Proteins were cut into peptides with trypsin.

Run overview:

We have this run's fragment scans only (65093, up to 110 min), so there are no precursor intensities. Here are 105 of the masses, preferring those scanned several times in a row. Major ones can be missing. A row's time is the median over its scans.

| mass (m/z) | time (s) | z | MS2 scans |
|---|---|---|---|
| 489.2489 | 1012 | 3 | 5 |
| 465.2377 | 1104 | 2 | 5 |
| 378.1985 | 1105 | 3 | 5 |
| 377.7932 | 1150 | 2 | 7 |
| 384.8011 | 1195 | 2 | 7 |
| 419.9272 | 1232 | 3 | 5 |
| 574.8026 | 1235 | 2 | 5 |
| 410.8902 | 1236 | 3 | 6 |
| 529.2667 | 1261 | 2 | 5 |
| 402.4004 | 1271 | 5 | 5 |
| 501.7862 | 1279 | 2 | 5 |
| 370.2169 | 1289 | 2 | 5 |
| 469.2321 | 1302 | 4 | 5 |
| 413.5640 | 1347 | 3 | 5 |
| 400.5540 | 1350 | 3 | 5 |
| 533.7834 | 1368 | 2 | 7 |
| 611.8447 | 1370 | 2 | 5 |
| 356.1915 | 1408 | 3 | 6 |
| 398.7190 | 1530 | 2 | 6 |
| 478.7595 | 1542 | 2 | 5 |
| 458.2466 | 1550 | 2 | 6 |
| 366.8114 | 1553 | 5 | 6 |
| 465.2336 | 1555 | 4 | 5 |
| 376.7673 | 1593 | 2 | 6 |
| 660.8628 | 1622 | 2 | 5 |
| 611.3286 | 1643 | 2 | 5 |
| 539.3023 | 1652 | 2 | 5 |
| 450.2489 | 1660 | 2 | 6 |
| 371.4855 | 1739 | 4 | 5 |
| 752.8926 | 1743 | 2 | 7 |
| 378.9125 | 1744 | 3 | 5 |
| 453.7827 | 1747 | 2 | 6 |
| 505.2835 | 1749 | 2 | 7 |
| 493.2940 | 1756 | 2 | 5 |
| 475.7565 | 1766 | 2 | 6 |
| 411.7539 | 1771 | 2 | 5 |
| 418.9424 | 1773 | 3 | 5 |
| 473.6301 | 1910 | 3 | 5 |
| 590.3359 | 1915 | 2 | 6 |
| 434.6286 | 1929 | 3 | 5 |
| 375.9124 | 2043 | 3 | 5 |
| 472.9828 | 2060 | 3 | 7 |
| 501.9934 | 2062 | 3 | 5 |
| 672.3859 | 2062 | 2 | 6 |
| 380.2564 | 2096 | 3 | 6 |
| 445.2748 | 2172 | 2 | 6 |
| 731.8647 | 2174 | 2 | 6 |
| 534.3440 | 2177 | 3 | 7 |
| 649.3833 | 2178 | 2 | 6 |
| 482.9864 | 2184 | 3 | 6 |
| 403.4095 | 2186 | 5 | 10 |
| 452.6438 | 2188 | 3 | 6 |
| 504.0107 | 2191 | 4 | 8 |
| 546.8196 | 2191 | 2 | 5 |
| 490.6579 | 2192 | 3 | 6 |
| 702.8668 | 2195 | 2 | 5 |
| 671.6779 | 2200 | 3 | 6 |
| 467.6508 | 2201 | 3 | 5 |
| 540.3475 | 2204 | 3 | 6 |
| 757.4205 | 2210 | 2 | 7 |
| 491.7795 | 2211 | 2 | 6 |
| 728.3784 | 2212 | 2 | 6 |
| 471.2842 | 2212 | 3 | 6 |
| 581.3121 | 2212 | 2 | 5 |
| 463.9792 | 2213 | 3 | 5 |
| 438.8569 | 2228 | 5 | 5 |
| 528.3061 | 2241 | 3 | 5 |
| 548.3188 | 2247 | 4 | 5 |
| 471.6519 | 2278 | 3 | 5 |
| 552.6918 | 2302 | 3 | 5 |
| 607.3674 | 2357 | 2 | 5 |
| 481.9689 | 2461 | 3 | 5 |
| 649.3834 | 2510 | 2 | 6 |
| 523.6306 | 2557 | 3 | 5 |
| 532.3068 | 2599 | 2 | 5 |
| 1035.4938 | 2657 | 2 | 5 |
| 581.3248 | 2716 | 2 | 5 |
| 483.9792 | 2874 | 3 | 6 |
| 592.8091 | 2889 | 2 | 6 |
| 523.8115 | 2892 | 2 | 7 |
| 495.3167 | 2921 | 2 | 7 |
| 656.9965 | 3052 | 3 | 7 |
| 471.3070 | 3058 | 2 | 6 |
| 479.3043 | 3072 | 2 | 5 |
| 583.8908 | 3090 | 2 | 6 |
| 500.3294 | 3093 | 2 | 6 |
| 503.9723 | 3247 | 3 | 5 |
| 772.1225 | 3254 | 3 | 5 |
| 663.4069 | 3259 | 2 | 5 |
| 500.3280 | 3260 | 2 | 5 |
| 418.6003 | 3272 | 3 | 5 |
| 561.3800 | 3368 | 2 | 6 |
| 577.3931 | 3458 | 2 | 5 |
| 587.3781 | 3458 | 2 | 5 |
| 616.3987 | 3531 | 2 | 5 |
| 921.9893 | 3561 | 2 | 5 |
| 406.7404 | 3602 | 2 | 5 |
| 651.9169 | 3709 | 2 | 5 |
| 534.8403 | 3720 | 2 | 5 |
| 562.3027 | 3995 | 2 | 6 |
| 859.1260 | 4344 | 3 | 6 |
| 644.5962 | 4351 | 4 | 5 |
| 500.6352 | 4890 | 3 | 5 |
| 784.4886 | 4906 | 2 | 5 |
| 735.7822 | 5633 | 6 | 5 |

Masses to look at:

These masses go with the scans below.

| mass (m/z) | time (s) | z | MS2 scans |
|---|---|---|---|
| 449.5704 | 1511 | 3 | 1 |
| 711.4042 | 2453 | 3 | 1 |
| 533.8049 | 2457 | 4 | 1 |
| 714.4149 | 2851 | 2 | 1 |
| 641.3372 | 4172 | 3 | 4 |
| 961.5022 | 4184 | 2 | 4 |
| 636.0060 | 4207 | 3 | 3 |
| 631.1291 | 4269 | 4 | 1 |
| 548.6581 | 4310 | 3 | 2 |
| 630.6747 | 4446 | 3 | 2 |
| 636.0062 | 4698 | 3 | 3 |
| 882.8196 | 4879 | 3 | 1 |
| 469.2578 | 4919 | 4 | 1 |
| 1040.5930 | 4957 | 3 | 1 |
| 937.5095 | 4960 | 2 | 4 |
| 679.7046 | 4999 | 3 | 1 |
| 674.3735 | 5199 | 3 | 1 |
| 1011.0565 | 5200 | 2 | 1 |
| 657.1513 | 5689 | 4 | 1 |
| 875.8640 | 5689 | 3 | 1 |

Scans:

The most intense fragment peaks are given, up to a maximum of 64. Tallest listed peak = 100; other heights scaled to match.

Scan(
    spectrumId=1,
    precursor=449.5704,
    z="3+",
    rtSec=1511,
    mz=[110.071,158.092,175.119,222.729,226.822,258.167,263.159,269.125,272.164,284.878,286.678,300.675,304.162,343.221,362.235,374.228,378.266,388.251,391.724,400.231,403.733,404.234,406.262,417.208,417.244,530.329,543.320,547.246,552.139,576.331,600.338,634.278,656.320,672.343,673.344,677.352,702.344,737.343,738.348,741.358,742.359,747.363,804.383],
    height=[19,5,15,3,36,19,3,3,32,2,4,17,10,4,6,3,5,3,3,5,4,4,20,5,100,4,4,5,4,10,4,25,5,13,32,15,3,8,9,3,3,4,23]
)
Proposed peptides: {"(tmtpro)-THGLSNEER": 0.99}
What each peak is: 110.071 [imm. H], 158.092 [y1-NH3], 175.119 [y1], 263.159 [b2-H2O²⁺], 272.164 [b2²⁺], 300.675 [b3²⁺], 304.162 [y2], 378.266 [a1], 391.724 [b5-H2O²⁺], 406.262 [b1], 543.320 [b2], 547.246 [y4], 600.338 [b3], 634.278 [y5], 747.363 [y6], 804.383 [y7]

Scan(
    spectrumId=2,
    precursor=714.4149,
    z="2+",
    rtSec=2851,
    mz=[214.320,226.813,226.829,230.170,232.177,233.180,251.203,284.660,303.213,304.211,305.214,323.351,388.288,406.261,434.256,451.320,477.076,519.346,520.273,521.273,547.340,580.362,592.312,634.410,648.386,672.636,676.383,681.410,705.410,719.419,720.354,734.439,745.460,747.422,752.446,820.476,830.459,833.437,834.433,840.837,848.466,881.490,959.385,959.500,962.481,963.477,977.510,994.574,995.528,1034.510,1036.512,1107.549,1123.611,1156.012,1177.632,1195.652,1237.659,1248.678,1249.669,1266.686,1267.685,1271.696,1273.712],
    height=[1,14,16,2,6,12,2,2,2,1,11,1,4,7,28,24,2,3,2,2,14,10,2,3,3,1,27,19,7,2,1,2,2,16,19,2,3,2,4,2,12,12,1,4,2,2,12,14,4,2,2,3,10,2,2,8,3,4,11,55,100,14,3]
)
Proposed peptides: {"(tmtpro)-ELEATEK(tmtpro)": 0.99}
What each peak is: 305.214 [intact tag], 406.261 [a1], 434.256 [b1], 451.320 [y1], 519.346 [a2], 547.340 [b2], 580.362 [y2], 648.386 [a3], 676.383 [b3], 681.410 [y3], 705.410 [precursor-H2O²⁺], 734.439 [y4-H2O], 747.422 [b4], 752.446 [y4], 820.476 [a5], 830.459 [b5-H2O], 848.466 [b5], 881.490 [y5], 959.500 [b6-H2O], 977.510 [b6], 994.574 [y6]

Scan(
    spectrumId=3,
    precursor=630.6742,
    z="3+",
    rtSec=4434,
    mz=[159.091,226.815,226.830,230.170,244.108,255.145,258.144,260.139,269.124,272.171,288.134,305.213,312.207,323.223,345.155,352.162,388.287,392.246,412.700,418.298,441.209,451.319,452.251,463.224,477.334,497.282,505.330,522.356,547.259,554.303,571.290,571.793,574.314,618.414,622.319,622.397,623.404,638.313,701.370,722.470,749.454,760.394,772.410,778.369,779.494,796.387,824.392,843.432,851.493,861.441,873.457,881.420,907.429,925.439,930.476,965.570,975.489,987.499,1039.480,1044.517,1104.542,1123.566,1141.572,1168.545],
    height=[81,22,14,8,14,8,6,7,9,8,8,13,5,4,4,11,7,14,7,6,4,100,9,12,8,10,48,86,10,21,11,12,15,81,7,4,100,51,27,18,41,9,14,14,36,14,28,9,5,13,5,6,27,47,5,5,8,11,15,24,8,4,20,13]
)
Proposed peptides: {"(tmtpro)-M(ox)GEWTWGVTAK(tmtpro)": 0.75, "other": 0.25}
What each peak is: 159.091 [imm. W], 244.108 [internal WG], 258.144 [internal GVT], 260.139 [internal WT-CO], 288.134 [internal WT], 305.213 [intact tag], 312.207 [y3²⁺], 345.155 [internal TWG], 451.319 [y1], 452.251 [b1], 505.330 [y2-NH3], 522.356 [y2], 574.314 [b3-CH4SO], 623.404 [y3], 638.313 [b3], 722.470 [y4], 760.394 [b4-CH4SO], 779.494 [y5], 824.392 [b4], 861.441 [b5-CH4SO], 907.429 [b5-H2O], 925.439 [b5], 965.570 [y6], 1104.542 [b7-CH4SO], 1168.545 [b7]

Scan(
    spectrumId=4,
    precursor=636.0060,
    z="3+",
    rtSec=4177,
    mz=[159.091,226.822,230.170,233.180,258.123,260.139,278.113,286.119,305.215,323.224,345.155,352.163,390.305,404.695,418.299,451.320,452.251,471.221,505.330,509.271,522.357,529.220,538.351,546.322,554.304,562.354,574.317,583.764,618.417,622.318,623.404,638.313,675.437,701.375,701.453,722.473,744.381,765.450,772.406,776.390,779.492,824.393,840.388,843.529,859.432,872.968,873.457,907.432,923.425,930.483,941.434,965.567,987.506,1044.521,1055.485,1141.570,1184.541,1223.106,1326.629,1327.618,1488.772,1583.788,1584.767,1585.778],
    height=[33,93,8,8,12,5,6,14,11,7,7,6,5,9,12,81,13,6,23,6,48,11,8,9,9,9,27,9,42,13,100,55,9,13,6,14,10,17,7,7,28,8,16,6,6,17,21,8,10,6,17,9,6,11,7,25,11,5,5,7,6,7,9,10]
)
Proposed peptides: {"(tmtpro)-M(ox)GEW(ox)TWGVTAK(tmtpro)": 0.75, "other": 0.25}
What each peak is: 159.091 [imm. W], 305.215 [intact tag], 345.155 [internal TWG], 451.320 [y1], 452.251 [b1], 505.330 [y2-NH3], 509.271 [b2], 522.357 [y2], 574.317 [b3-CH4SO], 623.404 [y3], 638.313 [b3], 722.473 [y4], 776.390 [b4-CH4SO], 779.492 [y5], 840.388 [b4], 923.425 [b5-H2O], 941.434 [b5], 965.567 [y6], 1184.541 [b7]

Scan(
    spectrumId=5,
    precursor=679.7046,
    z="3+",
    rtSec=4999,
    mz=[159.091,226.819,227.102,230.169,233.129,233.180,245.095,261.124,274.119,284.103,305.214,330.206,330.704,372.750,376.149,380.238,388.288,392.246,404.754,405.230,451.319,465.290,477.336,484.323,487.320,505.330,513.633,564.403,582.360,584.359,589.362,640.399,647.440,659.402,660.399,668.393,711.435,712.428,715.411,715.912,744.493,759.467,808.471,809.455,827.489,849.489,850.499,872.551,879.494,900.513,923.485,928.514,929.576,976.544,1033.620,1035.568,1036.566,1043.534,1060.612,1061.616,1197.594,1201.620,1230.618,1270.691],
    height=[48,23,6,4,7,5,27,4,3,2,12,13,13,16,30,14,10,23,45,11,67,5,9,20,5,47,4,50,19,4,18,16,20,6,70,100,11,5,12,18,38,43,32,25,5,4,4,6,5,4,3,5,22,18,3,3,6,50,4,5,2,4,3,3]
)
Proposed peptides: {"(tmtpro)-SIYPYDWPM(ox)IK(tmtpro)": 0.99}
What each peak is: 159.091 [imm. W], 233.129 [internal YP-CO], 245.095 [internal PM(ox)], 261.124 [internal YP], 305.214 [intact tag], 376.149 [internal PYD], 392.246 [b1], 451.319 [y1], 477.336 [a2], 487.320 [b2-H2O], 505.330 [b2], 564.403 [y2], 640.399 [a3], 647.440 [y3-CH4SO], 668.393 [b3], 711.435 [y3], 744.493 [y4-CH4SO], 900.513 [a5], 928.514 [b5], 1043.534 [b6]
Probable co-eluting peptide: (tmtpro)-NGLAVLGMPAPEK(tmtpro)M, 3+, precursor 679.39. Ions: 582.360 [y2], 589.362 [b3], 660.399 [b4], 759.467 [b5], 872.551 [b6], 879.494 [y5], 929.576 [b7], 976.544 [y6], 1060.612 [b8]

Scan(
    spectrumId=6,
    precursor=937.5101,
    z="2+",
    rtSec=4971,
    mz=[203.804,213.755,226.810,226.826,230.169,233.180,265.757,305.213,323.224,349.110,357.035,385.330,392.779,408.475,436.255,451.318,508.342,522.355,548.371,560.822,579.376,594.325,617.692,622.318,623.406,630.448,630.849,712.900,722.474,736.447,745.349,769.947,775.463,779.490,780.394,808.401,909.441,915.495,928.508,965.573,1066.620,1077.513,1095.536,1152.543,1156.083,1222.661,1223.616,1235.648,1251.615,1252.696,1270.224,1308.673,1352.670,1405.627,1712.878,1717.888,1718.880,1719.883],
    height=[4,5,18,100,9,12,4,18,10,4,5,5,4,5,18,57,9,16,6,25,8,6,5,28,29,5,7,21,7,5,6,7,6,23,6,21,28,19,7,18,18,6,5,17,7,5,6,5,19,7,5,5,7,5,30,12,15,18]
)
Proposed peptides: {"(tmtpro)-MGEWTWGVTAK(tmtpro)": 0.99}
What each peak is: 305.213 [intact tag], 436.255 [b1], 451.318 [y1], 522.355 [y2], 594.325 [a3], 622.318 [b3], 623.406 [y3], 722.474 [y4], 779.490 [y5], 808.401 [b4], 909.441 [b5], 928.508 [precursor-H2O²⁺], 965.573 [y6], 1066.620 [y7], 1077.513 [b6-H2O], 1095.536 [b6], 1152.543 [b7], 1223.616 [a8], 1251.615 [b8], 1252.696 [y8], 1352.670 [b9]

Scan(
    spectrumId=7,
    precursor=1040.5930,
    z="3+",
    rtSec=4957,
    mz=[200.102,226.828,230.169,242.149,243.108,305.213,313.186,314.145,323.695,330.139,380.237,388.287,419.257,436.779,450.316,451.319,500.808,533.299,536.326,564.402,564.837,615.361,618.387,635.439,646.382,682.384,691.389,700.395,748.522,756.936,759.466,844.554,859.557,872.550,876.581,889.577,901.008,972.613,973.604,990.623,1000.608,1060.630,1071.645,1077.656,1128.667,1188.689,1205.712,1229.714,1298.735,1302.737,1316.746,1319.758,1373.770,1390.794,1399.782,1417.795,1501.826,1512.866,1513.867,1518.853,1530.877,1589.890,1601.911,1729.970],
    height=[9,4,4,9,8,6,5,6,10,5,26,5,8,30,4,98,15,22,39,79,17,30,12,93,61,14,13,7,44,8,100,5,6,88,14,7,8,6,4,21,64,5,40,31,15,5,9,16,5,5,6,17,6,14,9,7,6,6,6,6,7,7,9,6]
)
Proposed peptides: {"(tmtpro)-NNILLQAGTSTLAQANQSNQLALK(tmtpro)": 0.99}
What each peak is: 200.102 [internal QA], 242.149 [internal LQ], 243.108 [internal NQ], 305.213 [intact tag], 313.186 [internal LQA], 314.145 [internal QAN], 330.139 [internal NQS], 419.257 [b1], 451.319 [y1], 533.299 [b2], 564.402 [y2], 618.387 [a3], 635.439 [y3], 646.382 [b3], 748.522 [y4], 759.466 [b4], 844.554 [a5], 859.557 [y5-NH3], 872.550 [b5], 876.581 [y5], 972.613 [a6], 973.604 [y6-NH3], 990.623 [y6], 1000.608 [b6], 1060.630 [y7-NH3], 1071.645 [b7], 1077.656 [y7], 1128.667 [b8], 1188.689 [y8-NH3], 1205.712 [y8], 1229.714 [b9], 1298.735 [b10-H2O], 1302.737 [y9-NH3], 1316.746 [b10], 1319.758 [y9], 1373.770 [y10-NH3], 1390.794 [y10], 1399.782 [b11-H2O], 1417.795 [b11], 1501.826 [y11-NH3], 1512.866 [b12-H2O], 1513.867 [b12-H2O iso1], 1518.853 [y11], 1530.877 [b12], 1589.890 [y12], 1601.911 [b13], 1729.970 [b14]

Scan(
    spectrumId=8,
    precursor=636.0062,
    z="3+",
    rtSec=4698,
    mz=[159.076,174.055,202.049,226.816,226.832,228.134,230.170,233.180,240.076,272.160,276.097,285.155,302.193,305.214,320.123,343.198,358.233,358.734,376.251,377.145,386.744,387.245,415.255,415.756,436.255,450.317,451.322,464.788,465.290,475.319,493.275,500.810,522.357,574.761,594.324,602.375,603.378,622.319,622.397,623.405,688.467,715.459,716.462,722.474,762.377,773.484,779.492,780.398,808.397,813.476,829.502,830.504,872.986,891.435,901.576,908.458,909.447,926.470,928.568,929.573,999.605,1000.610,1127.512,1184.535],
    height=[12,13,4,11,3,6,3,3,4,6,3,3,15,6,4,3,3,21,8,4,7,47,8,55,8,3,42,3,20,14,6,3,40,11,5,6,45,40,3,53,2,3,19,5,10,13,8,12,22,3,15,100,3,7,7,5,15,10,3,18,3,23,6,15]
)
Against scan 6, this peptide measures about 31.99 Da heavier. The peaks in common include scan 6's b3, b4, b5, y1, y2, y3, y4 and y5. Shifted by that mass: scan 6's b6 to 1127.512, b7 to 1184.535.
Proposed peptides: {"(tmtpro)-MGEWTW(diox)GVTAK(tmtpro)": 0.90}
What each peak is: 272.160 [internal VTA], 305.214 [intact tag], 377.145 [internal TW(diox)G], 436.255 [b1], 451.322 [y1], 493.275 [b2], 522.357 [y2], 594.324 [a3], 622.319 [b3], 623.405 [y3], 722.474 [y4], 779.492 [y5], 780.398 [a4], 808.397 [b4], 891.435 [b5-H2O], 909.447 [b5], 1127.512 [b6], 1184.535 [b7]

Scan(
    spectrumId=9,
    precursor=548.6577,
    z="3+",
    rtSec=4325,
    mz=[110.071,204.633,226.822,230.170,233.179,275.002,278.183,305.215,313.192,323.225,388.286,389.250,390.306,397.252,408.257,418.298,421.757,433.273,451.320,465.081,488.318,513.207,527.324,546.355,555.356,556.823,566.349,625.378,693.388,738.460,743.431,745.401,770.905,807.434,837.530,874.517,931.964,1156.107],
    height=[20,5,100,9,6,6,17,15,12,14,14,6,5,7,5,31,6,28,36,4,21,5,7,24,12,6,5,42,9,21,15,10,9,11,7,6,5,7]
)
Proposed peptides: {"(tmtpro)-QLM(ox)NVLHVITR": 0.99}
What each peak is: 110.071 [imm. H], 305.215 [intact tag], 313.192 [y5²⁺], 389.250 [y3], 433.273 [b1], 488.318 [y4], 527.324 [precursor-CH4SO³⁺], 546.355 [b2], 625.378 [y5], 693.388 [b3], 738.460 [y6], 743.431 [b4-CH4SO], 807.434 [b4], 837.530 [y7]

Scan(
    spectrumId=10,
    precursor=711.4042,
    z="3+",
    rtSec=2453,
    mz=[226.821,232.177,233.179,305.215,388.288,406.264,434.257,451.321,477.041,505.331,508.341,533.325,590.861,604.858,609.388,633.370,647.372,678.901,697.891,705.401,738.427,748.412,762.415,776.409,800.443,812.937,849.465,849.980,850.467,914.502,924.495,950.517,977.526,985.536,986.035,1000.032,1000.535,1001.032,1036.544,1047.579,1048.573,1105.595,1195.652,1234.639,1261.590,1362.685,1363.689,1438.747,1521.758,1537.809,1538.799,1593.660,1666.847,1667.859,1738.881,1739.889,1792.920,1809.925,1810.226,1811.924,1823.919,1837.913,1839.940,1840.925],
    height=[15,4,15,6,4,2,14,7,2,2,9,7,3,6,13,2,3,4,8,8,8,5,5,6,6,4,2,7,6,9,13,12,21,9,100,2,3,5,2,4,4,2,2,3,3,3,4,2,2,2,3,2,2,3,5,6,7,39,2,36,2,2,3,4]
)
Proposed peptides: {"(tmtpro)-EVNEK(tmtpro)GEETGK(tmtpro)": 0.99}
What each peak is: 305.215 [intact tag], 406.264 [a1], 434.257 [b1], 451.321 [y1], 505.331 [a2], 508.341 [y2], 533.325 [b2], 604.858 [b5²⁺], 609.388 [y3], 633.370 [b6²⁺], 647.372 [b3], 678.901 [y7²⁺], 697.891 [b7²⁺], 705.401 [precursor-H2O³⁺], 738.427 [y4], 748.412 [a4], 762.415 [b8²⁺], 776.409 [b4], 800.443 [y9²⁺], 812.937 [b9²⁺], 849.465 [y5-H2O], 849.980 [y10²⁺], 924.495 [y6]

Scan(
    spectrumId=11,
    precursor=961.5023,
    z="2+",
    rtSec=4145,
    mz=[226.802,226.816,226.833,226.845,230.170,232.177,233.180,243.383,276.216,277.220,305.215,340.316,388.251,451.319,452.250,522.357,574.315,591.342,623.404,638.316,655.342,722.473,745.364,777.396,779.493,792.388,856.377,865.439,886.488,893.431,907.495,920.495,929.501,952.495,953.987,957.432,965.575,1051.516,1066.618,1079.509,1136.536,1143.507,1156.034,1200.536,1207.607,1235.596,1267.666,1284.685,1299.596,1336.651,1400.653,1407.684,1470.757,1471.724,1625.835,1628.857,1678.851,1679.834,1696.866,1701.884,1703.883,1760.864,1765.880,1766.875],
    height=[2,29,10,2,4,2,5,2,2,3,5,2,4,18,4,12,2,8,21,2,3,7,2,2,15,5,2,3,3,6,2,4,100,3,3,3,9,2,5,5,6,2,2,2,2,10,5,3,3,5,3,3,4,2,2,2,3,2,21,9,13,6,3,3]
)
Against scan 8, the neutral mass is about 15.99 Da heavier. The peaks in common include that scan's y1, y2, y3, y4 and y5. Shifted by that mass: scan 8's b1 to 452.250, b3 to 638.316, b6 to 1143.507, b7 to 1200.536.
Proposed peptides: {"(tmtpro)-M(ox)GEW(diox)TWGVTAK(tmtpro)": 0.90}
What each peak is: 305.215 [intact tag], 451.319 [y1], 452.250 [b1], 522.357 [y2], 574.315 [b3-CH4SO], 623.404 [y3], 638.316 [b3], 722.473 [y4], 779.493 [y5], 792.388 [b4-CH4SO], 856.377 [b4], 893.431 [b5-CH4SO], 929.501 [precursor-CH4SO²⁺], 952.495 [precursor-H2O²⁺], 957.432 [b5], 965.575 [y6], 1066.618 [y7], 1079.509 [b6-CH4SO], 1136.536 [b7-CH4SO], 1143.507 [b6], 1200.536 [b7], 1235.596 [b8-CH4SO], 1267.666 [y8-NH3], 1284.685 [y8], 1299.596 [b8], 1336.651 [b9-CH4SO], 1400.653 [b9], 1407.684 [b10-CH4SO], 1470.757 [y10]

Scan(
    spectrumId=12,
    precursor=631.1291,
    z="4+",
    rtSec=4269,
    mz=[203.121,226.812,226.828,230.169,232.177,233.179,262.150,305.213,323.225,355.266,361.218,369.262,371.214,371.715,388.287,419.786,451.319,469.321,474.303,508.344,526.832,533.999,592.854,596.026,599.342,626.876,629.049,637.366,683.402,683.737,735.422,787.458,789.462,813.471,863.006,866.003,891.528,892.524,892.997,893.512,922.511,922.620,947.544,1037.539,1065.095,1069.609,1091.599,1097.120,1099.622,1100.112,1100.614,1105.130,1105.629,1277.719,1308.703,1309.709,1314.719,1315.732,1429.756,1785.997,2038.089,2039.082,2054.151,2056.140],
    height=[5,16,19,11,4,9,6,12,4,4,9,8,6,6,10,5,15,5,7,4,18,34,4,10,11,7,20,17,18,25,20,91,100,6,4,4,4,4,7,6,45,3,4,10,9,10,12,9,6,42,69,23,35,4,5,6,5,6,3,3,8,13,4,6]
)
Proposed peptides: {"(tmtpro)-K(tmtpro)TVDK(tmtpro)DWVYIVSR": 0.99}
What each peak is: 262.150 [y2], 305.213 [intact tag], 361.218 [y3], 369.262 [b1²⁺], 419.786 [b2²⁺], 469.321 [b3²⁺], 474.303 [y4], 526.832 [b4²⁺], 533.999 [b6³⁺], 596.026 [b7³⁺], 626.876 [precursor-NH3⁴⁺], 629.049 [b8³⁺], 637.366 [y5], 683.402 [b9³⁺], 683.737 [b9³⁺ iso1], 735.422 [y9²⁺], 892.997 [y12²⁺], 922.511 [y7], 1037.539 [y8]

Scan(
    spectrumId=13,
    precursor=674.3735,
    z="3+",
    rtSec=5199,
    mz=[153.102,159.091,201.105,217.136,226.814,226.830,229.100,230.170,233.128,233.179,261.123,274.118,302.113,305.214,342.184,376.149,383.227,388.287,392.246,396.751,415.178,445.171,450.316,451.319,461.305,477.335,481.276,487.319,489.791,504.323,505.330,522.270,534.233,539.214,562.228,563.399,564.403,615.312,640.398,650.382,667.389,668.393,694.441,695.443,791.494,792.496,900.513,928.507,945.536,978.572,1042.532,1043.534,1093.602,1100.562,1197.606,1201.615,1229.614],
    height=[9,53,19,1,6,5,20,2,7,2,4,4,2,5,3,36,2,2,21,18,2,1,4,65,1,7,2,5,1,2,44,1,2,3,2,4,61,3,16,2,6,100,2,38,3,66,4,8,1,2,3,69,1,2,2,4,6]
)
Relative to scan 5, the neutral mass is about 15.99 Da lighter. Recurring here: that scan's b1, b2, b3, b5, b6, y1 and y2. Shifted by that mass: that scan's y3 to 695.443.
Proposed peptides: {"(tmtpro)-SIYPYDWPMIK(tmtpro)": 0.99}
What each peak is: 159.091 [imm. W], 201.105 [internal PM-CO], 229.100 [internal PM], 233.128 [internal YP-CO], 261.123 [internal YP], 274.118 [internal DW-CO], 302.113 [internal DW], 305.214 [intact tag], 342.184 [internal PMI], 376.149 [internal PYD], 392.246 [b1], 396.751 [y4²⁺], 415.178 [internal WPM], 451.319 [y1], 477.335 [a2], 481.276 [y5-NH3²⁺], 487.319 [b2-H2O], 489.791 [y5²⁺], 505.330 [b2], 539.214 [internal YPYD], 562.228 [internal PYDW], 564.403 [y2], 640.398 [a3], 650.382 [b3-H2O], 668.393 [b3], 695.443 [y3], 792.496 [y4], 900.513 [a5], 928.507 [b5], 978.572 [y5], 1043.534 [b6], 1093.602 [y6], 1201.615 [a7], 1229.614 [b7]

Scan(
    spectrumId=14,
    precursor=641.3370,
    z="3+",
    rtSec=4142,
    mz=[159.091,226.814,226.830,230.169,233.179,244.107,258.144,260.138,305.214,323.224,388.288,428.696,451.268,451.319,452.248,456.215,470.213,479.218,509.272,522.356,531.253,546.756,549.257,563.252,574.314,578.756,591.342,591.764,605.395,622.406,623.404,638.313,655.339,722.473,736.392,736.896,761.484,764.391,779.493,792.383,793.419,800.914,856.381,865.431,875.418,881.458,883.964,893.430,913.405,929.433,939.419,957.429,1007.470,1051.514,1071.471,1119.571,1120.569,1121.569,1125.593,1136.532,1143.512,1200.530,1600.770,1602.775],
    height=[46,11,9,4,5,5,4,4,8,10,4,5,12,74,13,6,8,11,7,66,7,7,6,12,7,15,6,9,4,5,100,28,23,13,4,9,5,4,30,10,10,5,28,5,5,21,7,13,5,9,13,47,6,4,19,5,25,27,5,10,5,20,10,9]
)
The same neutral mass as scan 11, at another charge and at about the same time. Recurring here: scan 11's b5, b6, b7, y1, y2, y3, y4 and y5.
Proposed peptides: {"(tmtpro)-M(ox)GEW(diox)TWGVTAK(tmtpro)": 0.90}
What each peak is: 159.091 [imm. W], 244.107 [internal WG], 258.144 [internal GVT], 305.214 [intact tag], 451.319 [y1], 452.248 [b1], 509.272 [b2], 522.356 [y2], 574.314 [b3-CH4SO], 605.395 [y3-H2O], 623.404 [y3], 638.313 [b3], 722.473 [y4], 761.484 [y5-H2O], 779.493 [y5], 792.383 [b4-CH4SO], 856.381 [b4], 893.430 [b5-CH4SO], 929.433 [a5], 939.419 [b5-H2O], 957.429 [b5], 1136.532 [b7-CH4SO], 1143.512 [b6], 1200.530 [b7]

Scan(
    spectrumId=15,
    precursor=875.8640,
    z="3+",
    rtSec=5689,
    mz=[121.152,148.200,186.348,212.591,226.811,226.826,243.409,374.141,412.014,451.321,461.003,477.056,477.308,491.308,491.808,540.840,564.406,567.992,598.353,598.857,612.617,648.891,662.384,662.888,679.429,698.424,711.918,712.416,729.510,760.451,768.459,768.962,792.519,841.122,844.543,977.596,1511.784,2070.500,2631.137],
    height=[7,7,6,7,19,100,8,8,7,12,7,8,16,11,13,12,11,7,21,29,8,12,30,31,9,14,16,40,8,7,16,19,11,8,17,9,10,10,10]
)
Proposed peptides: {"(tmtpro)-VILVDHVDQVLINALDIK(tmtpro)": 0.99}
What each peak is: 451.321 [y1], 491.308 [b6²⁺], 491.808 [b6²⁺ iso1], 540.840 [b7²⁺], 564.406 [y2], 598.353 [b8²⁺], 598.857 [b8²⁺ iso1], 662.384 [b9²⁺], 662.888 [b9²⁺ iso1], 679.429 [y3], 711.918 [b10²⁺], 729.510 [b4], 768.459 [b11²⁺], 768.962 [b11²⁺ iso1], 792.519 [y4], 844.543 [b5], 977.596 [y6]

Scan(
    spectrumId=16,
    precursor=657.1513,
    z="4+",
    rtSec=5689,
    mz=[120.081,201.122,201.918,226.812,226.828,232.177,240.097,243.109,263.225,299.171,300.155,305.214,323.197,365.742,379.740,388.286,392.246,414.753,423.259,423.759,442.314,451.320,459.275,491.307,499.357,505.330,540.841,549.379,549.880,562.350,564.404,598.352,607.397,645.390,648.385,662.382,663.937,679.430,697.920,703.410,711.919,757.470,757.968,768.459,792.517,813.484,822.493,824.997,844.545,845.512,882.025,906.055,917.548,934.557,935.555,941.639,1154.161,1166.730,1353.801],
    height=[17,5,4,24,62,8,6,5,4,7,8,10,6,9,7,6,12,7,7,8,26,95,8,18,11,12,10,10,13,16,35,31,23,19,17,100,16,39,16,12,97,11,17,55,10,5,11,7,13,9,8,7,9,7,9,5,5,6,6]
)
Same neutral mass as scan 15, at another charge and at about the same time. The peaks in common include scan 15's b8²⁺, b9²⁺, b10²⁺, b11²⁺, y1, y2, y3 and y4.
Proposed peptides: {"(tmtpro)-VILVDHVDQVLINALDIK(tmtpro)": 0.99}
What each peak is: 299.171 [internal INA], 300.155 [internal ALD], 305.214 [intact tag], 451.320 [y1], 491.307 [b6²⁺], 499.357 [b2-H2O], 540.841 [b7²⁺], 564.404 [y2], 598.352 [b8²⁺], 662.382 [b9²⁺], 679.430 [y3], 703.410 [b10-NH3²⁺], 711.919 [b10²⁺], 768.459 [b11²⁺], 792.517 [y4], 824.997 [b12²⁺], 844.545 [b5], 882.025 [b13²⁺], 917.548 [b14²⁺]

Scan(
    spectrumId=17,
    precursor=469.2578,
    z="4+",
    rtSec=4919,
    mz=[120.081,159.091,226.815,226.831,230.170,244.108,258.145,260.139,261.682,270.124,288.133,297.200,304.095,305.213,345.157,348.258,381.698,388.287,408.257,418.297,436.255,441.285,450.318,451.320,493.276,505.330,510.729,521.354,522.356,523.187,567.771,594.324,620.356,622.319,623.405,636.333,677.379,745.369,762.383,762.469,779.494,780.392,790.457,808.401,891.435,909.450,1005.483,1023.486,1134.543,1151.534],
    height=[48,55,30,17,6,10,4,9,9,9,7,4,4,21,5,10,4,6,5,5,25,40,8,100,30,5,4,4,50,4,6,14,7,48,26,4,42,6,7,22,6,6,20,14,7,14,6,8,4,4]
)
Same neutral mass as scan 6, in a different charge state. Shared peaks include that scan's b1, b3, b4, b5, y1, y2, y3 and y5.
Proposed peptides: {"(tmtpro)-MGEWTWGVTAK(tmtpro)": 0.99}
What each peak is: 159.091 [imm. W], 244.108 [internal WG], 258.145 [internal GVT], 260.139 [internal WT-CO], 261.682 [y2²⁺], 270.124 [internal WT-H2O], 288.133 [internal WT], 305.213 [intact tag], 345.157 [internal TWG], 408.257 [a1], 436.255 [b1], 451.320 [y1], 493.276 [b2], 505.330 [y2-NH3], 522.356 [y2], 594.324 [a3], 622.319 [b3], 623.405 [y3], 762.469 [y5-NH3], 779.494 [y5], 808.401 [b4], 891.435 [b5-H2O], 909.450 [b5], 1134.543 [b7-H2O]

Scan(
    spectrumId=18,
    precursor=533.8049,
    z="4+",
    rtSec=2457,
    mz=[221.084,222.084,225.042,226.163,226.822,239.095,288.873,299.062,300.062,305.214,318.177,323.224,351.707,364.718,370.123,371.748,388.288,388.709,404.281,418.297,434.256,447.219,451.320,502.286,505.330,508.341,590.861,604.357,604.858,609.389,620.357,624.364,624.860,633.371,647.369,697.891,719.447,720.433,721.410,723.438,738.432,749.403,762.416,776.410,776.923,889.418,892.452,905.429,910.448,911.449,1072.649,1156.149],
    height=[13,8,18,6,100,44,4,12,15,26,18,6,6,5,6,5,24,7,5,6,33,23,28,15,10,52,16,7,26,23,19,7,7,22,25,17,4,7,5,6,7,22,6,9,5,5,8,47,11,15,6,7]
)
Same neutral mass as scan 10, in a different charge state and at about the same time. Shared peaks include that scan's b5²⁺, b6²⁺, b7²⁺, b8²⁺, y1, y2, y3 and y4.
Proposed peptides: {"(tmtpro)-EVNEK(tmtpro)GEETGK(tmtpro)": 0.99}
What each peak is: 226.163 [y1²⁺], 305.214 [intact tag], 434.256 [b1], 451.320 [y1], 505.330 [a2], 508.341 [y2], 604.858 [b5²⁺], 609.389 [y3], 624.364 [b6-H2O²⁺], 624.860 [b6-NH3²⁺], 633.371 [b6²⁺], 647.369 [b3], 697.891 [b7²⁺], 721.410 [y4-NH3], 738.432 [y4], 762.416 [b8²⁺], 776.410 [b4]

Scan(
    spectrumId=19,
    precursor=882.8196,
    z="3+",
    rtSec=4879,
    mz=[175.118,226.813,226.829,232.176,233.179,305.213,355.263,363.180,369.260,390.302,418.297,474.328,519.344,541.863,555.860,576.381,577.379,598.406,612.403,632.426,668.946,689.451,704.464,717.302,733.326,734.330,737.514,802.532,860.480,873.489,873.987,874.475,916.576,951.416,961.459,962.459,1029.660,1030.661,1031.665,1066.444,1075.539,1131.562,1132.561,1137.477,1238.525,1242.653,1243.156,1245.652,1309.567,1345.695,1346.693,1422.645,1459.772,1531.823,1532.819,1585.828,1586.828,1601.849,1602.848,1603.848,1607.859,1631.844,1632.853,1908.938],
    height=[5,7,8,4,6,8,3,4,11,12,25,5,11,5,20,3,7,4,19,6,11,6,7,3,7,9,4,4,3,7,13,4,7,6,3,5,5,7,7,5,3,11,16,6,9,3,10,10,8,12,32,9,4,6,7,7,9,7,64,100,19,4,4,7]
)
Proposed peptides: {"(tmtpro)-K(tmtpro)PLYILATADEETSMAGAR via the M+1 peak": 0.99}
What each peak is: 175.118 [y1], 305.213 [intact tag], 369.260 [b1²⁺], 474.328 [b3²⁺], 555.860 [b4²⁺], 612.403 [b5²⁺], 668.946 [b6²⁺], 704.464 [b7²⁺], 737.514 [b1], 951.416 [y9], 1066.444 [y10], 1137.477 [y11], 1238.525 [y12], 1309.567 [y13], 1422.645 [y14], 1908.938 [y18]

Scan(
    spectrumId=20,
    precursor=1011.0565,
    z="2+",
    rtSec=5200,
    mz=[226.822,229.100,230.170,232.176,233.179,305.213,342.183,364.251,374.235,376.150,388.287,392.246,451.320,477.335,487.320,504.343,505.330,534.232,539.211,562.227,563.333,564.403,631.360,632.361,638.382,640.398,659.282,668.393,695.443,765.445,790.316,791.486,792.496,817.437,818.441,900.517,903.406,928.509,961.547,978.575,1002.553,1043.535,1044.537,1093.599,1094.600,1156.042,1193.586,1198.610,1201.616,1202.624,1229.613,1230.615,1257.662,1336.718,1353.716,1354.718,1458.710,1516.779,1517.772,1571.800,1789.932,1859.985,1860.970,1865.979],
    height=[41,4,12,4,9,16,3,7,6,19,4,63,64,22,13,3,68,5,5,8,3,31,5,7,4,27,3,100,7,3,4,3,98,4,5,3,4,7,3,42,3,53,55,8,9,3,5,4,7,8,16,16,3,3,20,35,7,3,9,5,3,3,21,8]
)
The same neutral mass as scan 13, at another charge and at about the same time. Shared peaks include scan 13's b6, b7, y1, y2, y3, y4, y5 and y6.
Proposed peptides: {"(tmtpro)-SIYPYDWPMIK(tmtpro)": 0.99}
What each peak is: 229.100 [internal PM], 305.213 [intact tag], 342.183 [internal PMI], 364.251 [a1], 376.150 [internal PYD], 392.246 [b1], 451.320 [y1], 477.335 [a2], 487.320 [b2-H2O], 505.330 [b2], 539.211 [internal YPYD], 562.227 [internal PYDW], 564.403 [y2], 640.398 [a3], 659.282 [internal PYDWP], 668.393 [b3], 695.443 [y3], 765.445 [b4], 790.316 [internal PYDWPM], 792.496 [y4], 900.517 [a5], 928.509 [b5], 961.547 [y5-NH3], 978.575 [y5], 1043.535 [b6], 1044.537 [b6 iso1], 1093.599 [y6], 1094.600 [y6 iso1], 1201.616 [a7], 1202.624 [a7 iso1], 1229.613 [b7], 1230.615 [b7 iso1], 1353.716 [y8], 1516.779 [y9]

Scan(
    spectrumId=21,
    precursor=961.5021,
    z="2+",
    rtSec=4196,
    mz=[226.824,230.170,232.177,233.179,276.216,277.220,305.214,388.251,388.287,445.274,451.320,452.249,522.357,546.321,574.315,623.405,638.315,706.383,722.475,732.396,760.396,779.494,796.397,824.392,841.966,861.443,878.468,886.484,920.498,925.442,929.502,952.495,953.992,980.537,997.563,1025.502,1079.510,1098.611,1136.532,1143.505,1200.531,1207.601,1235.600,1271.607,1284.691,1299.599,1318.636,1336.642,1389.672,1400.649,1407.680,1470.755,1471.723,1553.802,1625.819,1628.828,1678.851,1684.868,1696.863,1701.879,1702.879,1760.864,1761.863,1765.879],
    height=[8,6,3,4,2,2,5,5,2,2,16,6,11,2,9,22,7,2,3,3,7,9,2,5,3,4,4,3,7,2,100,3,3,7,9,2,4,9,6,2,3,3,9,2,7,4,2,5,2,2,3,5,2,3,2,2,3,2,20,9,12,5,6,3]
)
Same precursor as scan 11. A modification may sit on another residue here, which would move the fragments between the two sites. The peaks in common include scan 11's b9, y1, y2, y3, y4, y5, y8 and y10.
Proposed peptides: {"(tmtpro)-M(ox)GEWTW(diox)GVTAK(tmtpro)": 0.90}
What each peak is: 305.214 [intact tag], 445.274 [b2-CH4SO], 451.320 [y1], 452.249 [b1], 522.357 [y2], 574.315 [b3-CH4SO], 623.405 [y3], 638.315 [b3], 722.475 [y4], 760.396 [b4-CH4SO], 779.494 [y5], 796.397 [a4], 824.392 [b4], 861.443 [b5-CH4SO], 925.442 [b5], 929.502 [precursor-CH4SO²⁺], 952.495 [precursor-H2O²⁺], 980.537 [y6-NH3], 997.563 [y6], 1079.510 [b6-CH4SO], 1098.611 [y7], 1136.532 [b7-CH4SO], 1143.505 [b6], 1200.531 [b7], 1235.600 [b8-CH4SO], 1271.607 [a8], 1284.691 [y8], 1299.599 [b8], 1336.642 [b9-CH4SO], 1400.649 [b9], 1407.680 [b10-CH4SO], 1470.755 [y10]

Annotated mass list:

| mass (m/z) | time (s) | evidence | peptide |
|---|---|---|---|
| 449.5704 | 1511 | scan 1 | (tmtpro)-THGLSNEER |
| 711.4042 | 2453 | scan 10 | (tmtpro)-EVNEK(tmtpro)GEETGK(tmtpro) |
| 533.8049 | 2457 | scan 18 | (tmtpro)-EVNEK(tmtpro)GEETGK(tmtpro) |
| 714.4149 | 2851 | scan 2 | (tmtpro)-ELEATEK(tmtpro) |
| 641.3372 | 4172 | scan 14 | (tmtpro)-M(ox)GEW(diox)TWGVTAK(tmtpro) |
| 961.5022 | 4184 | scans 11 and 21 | (tmtpro)-M(ox)GEWTW(diox)GVTAK(tmtpro) |
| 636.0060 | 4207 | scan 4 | (tmtpro)-M(ox)GEW(ox)TWGVTAK(tmtpro) (uncertain) |
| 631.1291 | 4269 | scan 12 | (tmtpro)-K(tmtpro)TVDK(tmtpro)DWVYIVSR |
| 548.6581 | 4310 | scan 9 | (tmtpro)-QLM(ox)NVLHVITR |
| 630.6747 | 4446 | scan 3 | (tmtpro)-M(ox)GEWTWGVTAK(tmtpro) (uncertain) |
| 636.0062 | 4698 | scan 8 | (tmtpro)-MGEWTW(diox)GVTAK(tmtpro) |
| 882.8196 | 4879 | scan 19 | (tmtpro)-K(tmtpro)PLYILATADEETSMAGAR via the M+1 peak |
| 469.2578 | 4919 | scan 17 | (tmtpro)-MGEWTWGVTAK(tmtpro) |
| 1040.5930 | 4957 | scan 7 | (tmtpro)-NNILLQAGTSTLAQANQSNQLALK(tmtpro) |
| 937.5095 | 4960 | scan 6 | (tmtpro)-MGEWTWGVTAK(tmtpro) |
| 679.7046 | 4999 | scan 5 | (tmtpro)-SIYPYDWPM(ox)IK(tmtpro) |
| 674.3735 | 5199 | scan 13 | (tmtpro)-SIYPYDWPMIK(tmtpro) |
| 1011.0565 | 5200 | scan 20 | (tmtpro)-SIYPYDWPMIK(tmtpro) |
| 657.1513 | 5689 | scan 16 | (tmtpro)-VILVDHVDQVLINALDIK(tmtpro) |
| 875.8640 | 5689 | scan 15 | (tmtpro)-VILVDHVDQVLINALDIK(tmtpro) |